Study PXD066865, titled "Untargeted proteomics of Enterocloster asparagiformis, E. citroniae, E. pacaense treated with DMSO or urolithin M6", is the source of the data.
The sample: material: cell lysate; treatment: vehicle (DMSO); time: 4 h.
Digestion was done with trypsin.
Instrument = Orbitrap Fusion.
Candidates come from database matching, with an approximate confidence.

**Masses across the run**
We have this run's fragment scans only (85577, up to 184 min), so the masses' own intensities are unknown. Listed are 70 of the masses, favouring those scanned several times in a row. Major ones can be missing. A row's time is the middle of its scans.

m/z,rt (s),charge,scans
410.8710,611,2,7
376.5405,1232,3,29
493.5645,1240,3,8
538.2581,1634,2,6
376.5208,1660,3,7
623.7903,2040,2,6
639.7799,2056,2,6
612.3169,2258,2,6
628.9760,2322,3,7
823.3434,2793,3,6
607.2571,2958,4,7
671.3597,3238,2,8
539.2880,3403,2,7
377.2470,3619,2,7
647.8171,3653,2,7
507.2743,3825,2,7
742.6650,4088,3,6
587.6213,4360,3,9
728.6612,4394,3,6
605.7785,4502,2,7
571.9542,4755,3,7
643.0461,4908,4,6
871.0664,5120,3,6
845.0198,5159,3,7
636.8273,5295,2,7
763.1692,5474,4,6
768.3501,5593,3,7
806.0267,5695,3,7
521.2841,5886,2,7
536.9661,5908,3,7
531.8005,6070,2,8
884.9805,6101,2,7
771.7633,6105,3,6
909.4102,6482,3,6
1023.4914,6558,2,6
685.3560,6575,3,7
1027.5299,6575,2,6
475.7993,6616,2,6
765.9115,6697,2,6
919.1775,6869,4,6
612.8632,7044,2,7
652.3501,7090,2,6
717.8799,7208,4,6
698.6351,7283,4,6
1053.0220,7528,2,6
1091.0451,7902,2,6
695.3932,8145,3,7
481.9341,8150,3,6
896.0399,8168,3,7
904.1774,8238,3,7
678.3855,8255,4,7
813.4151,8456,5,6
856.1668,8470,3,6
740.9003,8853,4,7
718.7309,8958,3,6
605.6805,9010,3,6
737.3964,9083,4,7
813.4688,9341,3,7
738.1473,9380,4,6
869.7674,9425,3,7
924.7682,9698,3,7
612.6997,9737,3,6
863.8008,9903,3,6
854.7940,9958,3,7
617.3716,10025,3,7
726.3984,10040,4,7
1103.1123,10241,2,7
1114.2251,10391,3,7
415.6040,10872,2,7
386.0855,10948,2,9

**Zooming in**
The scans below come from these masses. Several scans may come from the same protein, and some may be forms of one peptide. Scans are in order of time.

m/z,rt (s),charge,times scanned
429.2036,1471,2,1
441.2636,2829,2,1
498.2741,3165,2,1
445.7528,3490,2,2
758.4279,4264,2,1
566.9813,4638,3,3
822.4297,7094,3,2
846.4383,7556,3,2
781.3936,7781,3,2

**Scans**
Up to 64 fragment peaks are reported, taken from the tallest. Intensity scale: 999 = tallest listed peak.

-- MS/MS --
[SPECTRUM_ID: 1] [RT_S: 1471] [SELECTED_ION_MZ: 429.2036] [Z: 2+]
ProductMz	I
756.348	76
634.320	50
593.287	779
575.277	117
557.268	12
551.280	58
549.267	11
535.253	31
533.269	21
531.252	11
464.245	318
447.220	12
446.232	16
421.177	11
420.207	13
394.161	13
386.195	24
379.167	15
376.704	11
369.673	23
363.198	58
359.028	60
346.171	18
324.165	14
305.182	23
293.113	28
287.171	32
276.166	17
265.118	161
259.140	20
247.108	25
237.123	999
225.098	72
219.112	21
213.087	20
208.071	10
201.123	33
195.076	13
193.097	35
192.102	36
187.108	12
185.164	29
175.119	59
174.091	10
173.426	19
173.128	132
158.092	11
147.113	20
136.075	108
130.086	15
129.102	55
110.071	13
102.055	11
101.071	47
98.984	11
ID: TYETSTR
ID confidence: 0.99
Peaks accounted for:
  175.119 y1
  276.166 y2
  363.198 y3
  464.245 y4
  593.287 y5
  756.348 y6
  265.118 b2
  394.161 b3
  158.092 y1-17
  259.140 y2-17
  346.171 y3-17
  446.232 y4-18
  447.220 y4-17
  575.277 y5-18
  369.673 y6-18^2+
  247.108 b2-18
  237.123 a2
  293.113 YE internal
  102.055 imm. E
  136.075 imm. Y

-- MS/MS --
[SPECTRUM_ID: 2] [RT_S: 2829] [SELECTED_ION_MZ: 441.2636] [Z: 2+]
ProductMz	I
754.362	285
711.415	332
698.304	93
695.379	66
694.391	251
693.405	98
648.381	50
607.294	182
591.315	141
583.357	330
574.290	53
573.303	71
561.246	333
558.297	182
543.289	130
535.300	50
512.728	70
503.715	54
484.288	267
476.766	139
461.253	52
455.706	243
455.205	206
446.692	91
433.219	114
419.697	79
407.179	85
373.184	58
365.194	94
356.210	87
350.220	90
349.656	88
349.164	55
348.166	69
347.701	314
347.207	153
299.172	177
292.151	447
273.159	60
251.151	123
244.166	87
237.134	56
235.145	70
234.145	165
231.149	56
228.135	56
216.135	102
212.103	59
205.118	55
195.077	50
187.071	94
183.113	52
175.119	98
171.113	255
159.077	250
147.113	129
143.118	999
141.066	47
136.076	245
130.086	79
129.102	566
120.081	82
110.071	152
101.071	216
ID: GLQVHLSK
ID confidence: 0.99
Peaks accounted for:
  147.113 y1
  234.145 y2
  484.288 y4
  583.357 y5
  711.415 y6
  356.210 y6^2+
  171.113 b2
  299.172 b3
  535.300 b5
  648.381 b6
  129.102 y1-18
  130.086 y1-17
  216.135 y2-18
  693.405 y6-18
  694.391 y6-17
  347.207 y6-18^2+
  347.701 y6-17^2+
  143.118 a2
  228.135 QV internal
  237.134 VH internal
  251.151 HL internal
  350.220 VHL internal
  365.194 QVH internal
  101.071 imm. Q
  110.071 imm. H

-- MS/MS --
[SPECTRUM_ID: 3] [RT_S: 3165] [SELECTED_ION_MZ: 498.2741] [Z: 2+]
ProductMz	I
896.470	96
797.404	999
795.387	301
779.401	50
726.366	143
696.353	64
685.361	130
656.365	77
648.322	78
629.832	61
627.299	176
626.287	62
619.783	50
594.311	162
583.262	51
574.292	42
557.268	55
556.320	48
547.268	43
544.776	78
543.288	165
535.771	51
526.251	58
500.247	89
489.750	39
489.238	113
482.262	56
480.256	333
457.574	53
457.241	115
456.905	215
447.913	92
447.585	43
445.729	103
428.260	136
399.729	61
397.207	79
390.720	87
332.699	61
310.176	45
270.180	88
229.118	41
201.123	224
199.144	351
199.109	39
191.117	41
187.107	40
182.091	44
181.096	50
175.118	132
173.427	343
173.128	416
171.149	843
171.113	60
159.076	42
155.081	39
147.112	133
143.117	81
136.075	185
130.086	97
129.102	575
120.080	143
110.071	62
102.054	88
ID: VVAVTESYK
ID confidence: 0.99
Peaks accounted for:
  147.112 y1
  310.176 y2
  397.207 y3
  526.251 y4
  627.299 y5
  726.366 y6
  797.404 y7
  896.470 y8
  199.144 b2
  270.180 b3
  129.102 y1-18
  130.086 y1-17
  779.401 y7-18
  171.149 a2
  102.054 imm. E
  136.075 imm. Y

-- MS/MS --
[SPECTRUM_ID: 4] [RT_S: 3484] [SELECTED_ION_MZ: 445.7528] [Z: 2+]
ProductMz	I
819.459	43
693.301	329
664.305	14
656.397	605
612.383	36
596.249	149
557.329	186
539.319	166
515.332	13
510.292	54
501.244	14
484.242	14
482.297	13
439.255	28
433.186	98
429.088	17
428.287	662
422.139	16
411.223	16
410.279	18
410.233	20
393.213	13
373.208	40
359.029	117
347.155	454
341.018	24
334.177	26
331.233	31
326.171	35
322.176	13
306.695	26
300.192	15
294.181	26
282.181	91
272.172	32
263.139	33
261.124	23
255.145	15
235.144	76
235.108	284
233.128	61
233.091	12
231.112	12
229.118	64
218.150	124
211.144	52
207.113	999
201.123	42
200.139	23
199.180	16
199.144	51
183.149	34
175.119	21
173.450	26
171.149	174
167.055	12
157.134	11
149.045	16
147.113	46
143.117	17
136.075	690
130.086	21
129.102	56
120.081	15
ID: AYVEPLAK
ID confidence: 0.99
Peaks accounted for:
  147.113 y1
  218.150 y2
  331.233 y3
  428.287 y4
  557.329 y5
  656.397 y6
  819.459 y7
  410.233 y7^2+
  235.108 b2
  334.177 b3
  129.102 y1-18
  130.086 y1-17
  200.139 y2-18
  201.123 y2-17
  410.279 y4-18
  539.319 y5-18
  207.113 a2
  183.149 PL-28 internal
  211.144 PL internal
  229.118 VE internal
  235.144 YV-28 internal
  263.139 YV internal
  282.181 PLA internal
  326.171 VEP internal
  411.223 EPLA internal
  439.255 VEPL internal
  136.075 imm. Y

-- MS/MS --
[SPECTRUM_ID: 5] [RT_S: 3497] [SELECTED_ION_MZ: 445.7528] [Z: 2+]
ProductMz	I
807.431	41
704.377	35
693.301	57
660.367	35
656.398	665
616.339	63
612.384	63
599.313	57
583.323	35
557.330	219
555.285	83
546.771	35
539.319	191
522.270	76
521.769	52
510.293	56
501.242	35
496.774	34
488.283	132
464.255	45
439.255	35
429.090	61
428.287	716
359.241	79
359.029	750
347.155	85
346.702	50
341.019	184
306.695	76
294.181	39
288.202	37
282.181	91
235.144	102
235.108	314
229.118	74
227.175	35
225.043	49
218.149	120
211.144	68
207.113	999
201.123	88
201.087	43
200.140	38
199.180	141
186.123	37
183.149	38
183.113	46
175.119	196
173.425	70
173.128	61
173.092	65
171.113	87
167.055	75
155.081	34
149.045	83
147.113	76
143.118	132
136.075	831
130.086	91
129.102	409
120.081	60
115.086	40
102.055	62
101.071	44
The same precursor as scan 4 and at about the same time. The peaks in common include scan 4's b2, y1, y2, y4, y5 and y6.
ID: AYVEPLAK
ID confidence: 0.99
Peaks accounted for:
  147.113 y1
  218.149 y2
  428.287 y4
  557.330 y5
  656.398 y6
  235.108 b2
  129.102 y1-18
  130.086 y1-17
  200.140 y2-18
  201.123 y2-17
  539.319 y5-18
  207.113 a2
  183.149 PL-28 internal
  211.144 PL internal
  229.118 VE internal
  282.181 PLA internal
  439.255 VEPL internal
  102.055 imm. E
  136.075 imm. Y

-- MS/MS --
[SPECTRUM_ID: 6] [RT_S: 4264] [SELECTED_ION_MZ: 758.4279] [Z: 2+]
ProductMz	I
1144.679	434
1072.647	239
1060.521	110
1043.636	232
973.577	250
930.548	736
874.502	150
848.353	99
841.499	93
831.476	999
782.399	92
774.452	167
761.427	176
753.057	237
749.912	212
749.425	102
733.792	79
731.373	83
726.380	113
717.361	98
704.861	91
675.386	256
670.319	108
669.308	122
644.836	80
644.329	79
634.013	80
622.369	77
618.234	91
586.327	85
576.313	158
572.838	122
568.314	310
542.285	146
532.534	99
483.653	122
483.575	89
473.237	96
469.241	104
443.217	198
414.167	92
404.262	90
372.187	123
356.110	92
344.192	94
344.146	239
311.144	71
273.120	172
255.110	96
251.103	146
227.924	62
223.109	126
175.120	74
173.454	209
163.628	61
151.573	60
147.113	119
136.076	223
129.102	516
ID: GSQVTIVGVVGDKTR
ID confidence: 0.99
Peaks accounted for:
  175.120 y1
  404.262 y3
  576.313 y5
  675.386 y6
  774.452 y7
  831.476 y8
  930.548 y9
  1043.636 y10
  1144.679 y11
  572.838 y11^2+
  622.369 y12^2+
  273.120 b3
  372.187 b4
  473.237 b5
  586.327 b6
  255.110 b3-18
  568.314 b6-18
  344.192 a4
  749.425 precursor-18^2+
  749.912 precursor-17^2+

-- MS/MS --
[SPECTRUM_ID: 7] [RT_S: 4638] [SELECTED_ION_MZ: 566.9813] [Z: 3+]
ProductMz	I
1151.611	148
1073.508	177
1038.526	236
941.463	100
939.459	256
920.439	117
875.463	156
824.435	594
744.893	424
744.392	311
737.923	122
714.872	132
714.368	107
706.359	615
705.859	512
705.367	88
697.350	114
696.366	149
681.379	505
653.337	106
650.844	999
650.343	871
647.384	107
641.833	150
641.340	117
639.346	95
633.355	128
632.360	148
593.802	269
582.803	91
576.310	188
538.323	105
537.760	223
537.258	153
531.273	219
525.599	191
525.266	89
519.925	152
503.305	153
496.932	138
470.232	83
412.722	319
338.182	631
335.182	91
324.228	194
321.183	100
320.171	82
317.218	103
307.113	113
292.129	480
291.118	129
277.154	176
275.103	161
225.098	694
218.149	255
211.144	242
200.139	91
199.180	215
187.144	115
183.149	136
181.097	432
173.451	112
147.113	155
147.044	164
ID: SHLPIIVDPSHATGVR
ID confidence: 0.90
Peaks accounted for:
  824.435 y8
  412.722 y8^2+
  939.459 y9
  470.232 y9^2+
  1038.526 y10
  1151.611 y11
  576.310 y11^2+
  681.379 y13^2+
  737.923 y14^2+
  225.098 b2
  338.182 b3
  320.171 b3-18
  324.228 LPI internal
  538.323 PIIVD internal

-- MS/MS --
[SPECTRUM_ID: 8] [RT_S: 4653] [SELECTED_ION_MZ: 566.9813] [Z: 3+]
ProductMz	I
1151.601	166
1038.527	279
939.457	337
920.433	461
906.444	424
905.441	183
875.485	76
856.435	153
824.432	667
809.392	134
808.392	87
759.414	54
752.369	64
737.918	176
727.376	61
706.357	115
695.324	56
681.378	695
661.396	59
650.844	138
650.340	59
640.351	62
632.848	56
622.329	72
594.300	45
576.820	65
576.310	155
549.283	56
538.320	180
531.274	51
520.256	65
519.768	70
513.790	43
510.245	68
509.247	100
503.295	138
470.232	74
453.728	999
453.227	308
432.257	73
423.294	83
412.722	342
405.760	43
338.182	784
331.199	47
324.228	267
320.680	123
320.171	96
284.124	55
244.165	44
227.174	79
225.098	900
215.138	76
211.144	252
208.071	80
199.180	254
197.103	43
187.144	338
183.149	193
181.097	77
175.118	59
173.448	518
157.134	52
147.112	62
The same precursor as scan 7 and at about the same time. Recurring here: scan 7's y8^2+, y9, y9^2+, y10, y11, y11^2+, y13^2+ and y14^2+.
ID: SHLPIIVDPSHATGVR
ID confidence: 0.99
Peaks accounted for:
  175.118 y1
  432.257 y4
  503.295 y5
  640.351 y6
  320.680 y6^2+
  727.376 y7
  824.432 y8
  412.722 y8^2+
  939.457 y9
  470.232 y9^2+
  1038.527 y10
  519.768 y10^2+
  1151.601 y11
  576.310 y11^2+
  632.848 y12^2+
  681.378 y13^2+
  737.918 y14^2+
  225.098 b2
  338.182 b3
  661.396 b6
  875.485 b8
  320.171 b3-18
  197.103 a2
  183.149 LP-28 internal
  199.180 II-28 internal
  211.144 LP internal
  227.174 II internal
  324.228 LPI internal
  423.294 PIIV internal
  538.320 PIIVD internal

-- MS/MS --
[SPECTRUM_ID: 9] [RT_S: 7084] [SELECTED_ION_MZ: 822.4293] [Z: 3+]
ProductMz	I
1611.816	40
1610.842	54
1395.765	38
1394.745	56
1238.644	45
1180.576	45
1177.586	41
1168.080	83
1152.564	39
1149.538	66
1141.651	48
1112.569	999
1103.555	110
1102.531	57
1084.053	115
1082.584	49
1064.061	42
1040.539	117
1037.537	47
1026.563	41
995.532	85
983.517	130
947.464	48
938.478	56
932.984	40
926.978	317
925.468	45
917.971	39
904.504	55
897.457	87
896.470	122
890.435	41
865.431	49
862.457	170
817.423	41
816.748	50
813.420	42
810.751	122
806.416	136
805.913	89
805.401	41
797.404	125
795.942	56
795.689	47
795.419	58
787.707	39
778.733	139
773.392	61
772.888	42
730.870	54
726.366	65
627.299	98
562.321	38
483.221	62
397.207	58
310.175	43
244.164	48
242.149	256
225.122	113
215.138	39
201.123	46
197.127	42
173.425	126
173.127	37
Relative to scan 3, the neutral mass is about 1469.73 Da heavier. The peaks in common include scan 3's y2, y3, y5, y6, y7 and y8.
ID: LQGSNIEISEGVDKVVAVTESYK
ID confidence: 0.99
Peaks accounted for:
  310.175 y2
  397.207 y3
  627.299 y5
  726.366 y6
  797.404 y7
  896.470 y8
  995.532 y9
  562.321 y10^2+
  1238.644 y11
  1394.745 y13
  1610.842 y15
  805.913 y15^2+
  862.457 y16^2+
  926.978 y17^2+
  983.517 y18^2+
  1040.539 y19^2+
  1084.053 y20^2+
  1112.569 y21^2+
  242.149 b2
  917.971 y17-18^2+
  1103.555 y21-18^2+
  1168.080 y22-17^2+
  225.122 b2-17
  483.221 b5-17
  925.468 b9-17
  816.748 precursor-17^3+
  173.127 IS-28 internal
  201.123 IS internal
  806.416 y15^2+ iso1

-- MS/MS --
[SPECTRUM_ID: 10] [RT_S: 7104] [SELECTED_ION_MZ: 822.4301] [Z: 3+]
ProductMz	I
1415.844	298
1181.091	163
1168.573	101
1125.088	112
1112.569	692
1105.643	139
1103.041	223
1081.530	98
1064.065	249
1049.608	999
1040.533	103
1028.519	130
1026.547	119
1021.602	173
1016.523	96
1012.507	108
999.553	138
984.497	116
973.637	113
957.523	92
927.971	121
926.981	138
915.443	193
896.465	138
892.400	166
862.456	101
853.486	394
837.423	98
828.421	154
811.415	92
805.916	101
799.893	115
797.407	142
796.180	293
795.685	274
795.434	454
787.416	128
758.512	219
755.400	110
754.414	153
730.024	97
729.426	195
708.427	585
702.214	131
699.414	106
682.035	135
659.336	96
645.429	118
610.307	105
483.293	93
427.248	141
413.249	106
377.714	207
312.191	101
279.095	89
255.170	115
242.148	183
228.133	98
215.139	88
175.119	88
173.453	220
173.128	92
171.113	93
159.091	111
The same precursor as scan 9 and at about the same time. Recurring here: that scan's b2, y7, y8, y15^2+, y16^2+, y17^2+, y19^2+ and y21^2+.
ID: LQGSNIEISEGVDKVVAVTESYK
ID confidence: 0.90
Peaks accounted for:
  797.407 y7
  896.465 y8
  805.916 y15^2+
  862.456 y16^2+
  926.981 y17^2+
  1040.533 y19^2+
  1112.569 y21^2+
  242.148 b2
  1105.643 y10-18
  1026.547 b20-17^2+

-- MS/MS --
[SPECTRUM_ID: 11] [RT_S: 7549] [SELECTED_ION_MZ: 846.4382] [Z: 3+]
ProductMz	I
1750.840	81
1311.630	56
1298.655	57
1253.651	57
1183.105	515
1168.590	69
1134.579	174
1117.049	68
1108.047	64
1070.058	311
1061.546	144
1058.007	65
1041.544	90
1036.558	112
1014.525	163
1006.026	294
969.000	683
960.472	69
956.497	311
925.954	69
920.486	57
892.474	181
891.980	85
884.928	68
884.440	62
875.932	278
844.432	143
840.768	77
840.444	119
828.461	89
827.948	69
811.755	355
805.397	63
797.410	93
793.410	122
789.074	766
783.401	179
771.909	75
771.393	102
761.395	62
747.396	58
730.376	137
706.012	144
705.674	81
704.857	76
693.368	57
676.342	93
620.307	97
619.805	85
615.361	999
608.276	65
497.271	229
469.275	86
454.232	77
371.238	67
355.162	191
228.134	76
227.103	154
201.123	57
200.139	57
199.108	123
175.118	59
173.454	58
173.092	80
ID: ATPEQVEQIREELGLNDPFPVR
ID confidence: 0.99
Peaks accounted for:
  175.118 y1
  371.238 y3
  615.361 y5
  730.376 y6
  844.432 y7
  1014.525 y9
  771.393 y13^2+
  827.948 y14^2+
  891.980 y15^2+
  956.497 y16^2+
  1006.026 y17^2+
  1070.058 y18^2+
  1134.579 y19^2+
  1183.105 y20^2+
  789.074 y20^3+
  173.092 b2
  1061.546 y18-17^2+
  840.444 precursor-18^3+
  840.768 precursor-17^3+
  199.108 TP internal
  200.139 QV-28 internal
  227.103 PE internal
  228.134 QV internal
  355.162 PEQ internal
  892.474 y15^2+ iso1

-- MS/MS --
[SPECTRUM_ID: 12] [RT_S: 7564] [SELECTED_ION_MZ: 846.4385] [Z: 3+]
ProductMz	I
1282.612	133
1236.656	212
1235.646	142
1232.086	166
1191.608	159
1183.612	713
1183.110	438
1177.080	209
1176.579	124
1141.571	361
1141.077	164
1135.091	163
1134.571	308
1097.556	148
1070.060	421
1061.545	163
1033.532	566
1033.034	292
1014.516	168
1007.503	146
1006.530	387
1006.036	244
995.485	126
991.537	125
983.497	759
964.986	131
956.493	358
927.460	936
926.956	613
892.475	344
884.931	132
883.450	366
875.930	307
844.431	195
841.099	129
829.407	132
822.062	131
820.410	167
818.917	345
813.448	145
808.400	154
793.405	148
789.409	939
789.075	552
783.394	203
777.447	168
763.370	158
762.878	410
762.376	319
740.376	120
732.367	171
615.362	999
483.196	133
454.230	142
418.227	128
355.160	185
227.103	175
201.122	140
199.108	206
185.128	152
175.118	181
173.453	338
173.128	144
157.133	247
Same precursor as scan 11 and at about the same time. Recurring here: scan 11's y5, y7, y16^2+, y17^2+, y18^2+, y19^2+, y20^2+ and y20^3+.
ID: ATPEQVEQIREELGLNDPFPVR
ID confidence: 0.90
Runners-up: ALASEVISEIPFEPIRDTTYER with an M+1 precursor (prob. 0.05)
More than one sequence is compatible with the scan.
Peaks accounted for (first sequence):
  175.118 y1
  615.362 y5
  844.431 y7
  956.493 y16^2+
  1006.036 y17^2+
  1070.060 y18^2+
  1134.571 y19^2+
  1183.110 y20^2+
  789.075 y20^3+
  762.376 b13^2+
  883.450 y15-17^2+
  1061.545 y18-17^2+
  355.160 PEQ internal
  454.230 PEQV internal
  762.878 b13^2+ iso1
  789.409 y20^3+ iso1
  1006.530 y17^2+ iso1
  1183.612 y20^2+ iso1

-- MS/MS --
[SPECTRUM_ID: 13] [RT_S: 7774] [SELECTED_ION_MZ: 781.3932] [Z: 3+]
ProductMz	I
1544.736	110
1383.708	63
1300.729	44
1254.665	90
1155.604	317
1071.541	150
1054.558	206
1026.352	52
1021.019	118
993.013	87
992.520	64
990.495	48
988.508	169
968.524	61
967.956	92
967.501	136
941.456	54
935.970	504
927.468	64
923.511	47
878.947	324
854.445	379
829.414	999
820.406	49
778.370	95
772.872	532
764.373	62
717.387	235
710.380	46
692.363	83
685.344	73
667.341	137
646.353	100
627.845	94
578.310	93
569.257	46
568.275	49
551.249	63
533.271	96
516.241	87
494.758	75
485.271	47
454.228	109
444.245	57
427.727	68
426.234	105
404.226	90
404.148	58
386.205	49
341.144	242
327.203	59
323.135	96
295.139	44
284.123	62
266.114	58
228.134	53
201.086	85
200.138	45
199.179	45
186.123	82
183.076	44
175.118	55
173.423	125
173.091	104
ID: EATGLNVIC[+58.0055]EVTSLHAIEAASR
ID confidence: 0.90
Peaks accounted for:
  175.118 y1
  404.226 y4
  533.271 y5
  646.353 y6
  717.387 y7
  854.445 y8
  427.727 y8^2+
  1054.558 y10
  1155.604 y11
  578.310 y11^2+
  1254.665 y12
  627.845 y12^2+
  1383.708 y13
  692.363 y13^2+
  1544.736 y14
  772.872 y14^2+
  829.414 y15^2+
  878.947 y16^2+
  935.970 y17^2+
  992.520 y18^2+
  1021.019 y19^2+
  1071.541 y20^2+
  201.086 b2
  685.344 b7
  516.241 y5-17
  820.406 y15-18^2+
  927.468 y17-17^2+
  183.076 b2-18
  284.123 b3-18
  341.144 b4-18
  454.228 b5-18
  568.275 b6-18
  569.257 b6-17
  667.341 b7-18
  173.091 a2
  200.138 LN-28 internal
  228.134 LN internal
  327.203 LNV internal
  386.205 TGLN internal
  404.148 IC[+58.0055]E internal

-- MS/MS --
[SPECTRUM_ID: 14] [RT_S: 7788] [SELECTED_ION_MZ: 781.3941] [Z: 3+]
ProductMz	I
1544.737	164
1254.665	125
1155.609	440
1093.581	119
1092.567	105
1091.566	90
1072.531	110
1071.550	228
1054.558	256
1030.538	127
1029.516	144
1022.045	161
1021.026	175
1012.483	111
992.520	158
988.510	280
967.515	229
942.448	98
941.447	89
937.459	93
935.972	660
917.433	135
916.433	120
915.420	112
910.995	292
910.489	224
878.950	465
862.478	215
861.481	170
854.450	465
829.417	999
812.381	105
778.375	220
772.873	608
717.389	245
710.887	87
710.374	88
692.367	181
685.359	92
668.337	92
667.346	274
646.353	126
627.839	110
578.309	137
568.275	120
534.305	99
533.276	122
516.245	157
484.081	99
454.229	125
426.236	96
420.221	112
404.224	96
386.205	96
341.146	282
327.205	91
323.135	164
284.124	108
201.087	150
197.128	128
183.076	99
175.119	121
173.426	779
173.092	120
Same precursor as scan 13 and at about the same time. The peaks in common include scan 13's y14, y14^2+, y15^2+, y16^2+, y17^2+, y18^2+, y19^2+ and y20^2+.
ID: EATGLNVIC[+58.0055]EVTSLHAIEAASR
ID confidence: 0.90
Peaks accounted for:
  175.119 y1
  404.224 y4
  533.276 y5
  646.353 y6
  717.389 y7
  854.450 y8
  1054.558 y10
  1155.609 y11
  578.309 y11^2+
  1254.665 y12
  627.839 y12^2+
  692.367 y13^2+
  1544.737 y14
  772.873 y14^2+
  829.417 y15^2+
  878.950 y16^2+
  935.972 y17^2+
  992.520 y18^2+
  1021.026 y19^2+
  1071.550 y20^2+
  201.087 b2
  685.359 b7
  516.245 y5-17
  183.076 b2-18
  284.124 b3-18
  341.146 b4-18
  454.229 b5-18
  568.275 b6-18
  667.346 b7-18
  941.447 b9-18
  173.092 a2
  327.205 LNV internal
  386.205 TGLN internal
  942.448 b9-18 iso1

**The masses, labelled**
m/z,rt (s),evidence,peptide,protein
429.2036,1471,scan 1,TYETSTR,aroF
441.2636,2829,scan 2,GLQVHLSK,aroF
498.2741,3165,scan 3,VVAVTESYK,aroF
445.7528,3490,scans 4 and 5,AYVEPLAK,aroF
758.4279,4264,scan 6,GSQVTIVGVVGDKTR,aroF
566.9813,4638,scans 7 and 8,SHLPIIVDPSHATGVR,aroF
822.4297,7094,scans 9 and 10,LQGSNIEISEGVDKVVAVTESYK,aroF
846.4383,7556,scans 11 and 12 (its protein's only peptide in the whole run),ATPEQVEQIREELGLNDPFPVR,"ABC transporter, permease protein (C0CU53) (rests on one peptide)"
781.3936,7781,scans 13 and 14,EATGLNVIC[+58.0055]EVTSLHAIEAASR,aroF

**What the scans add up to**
- Scans 1, 2, 3, 4, 5, 6, 7, 8, 9, 10, 13 and 14: 8 peptides of 3-deoxy-7-phosphoheptulonate synthase (aroF, A0A3E2VMD6, Enterocloster citroniae). These scans cover residues 25-70, 155-176, 241-247 and 262-285 of its 340 residues.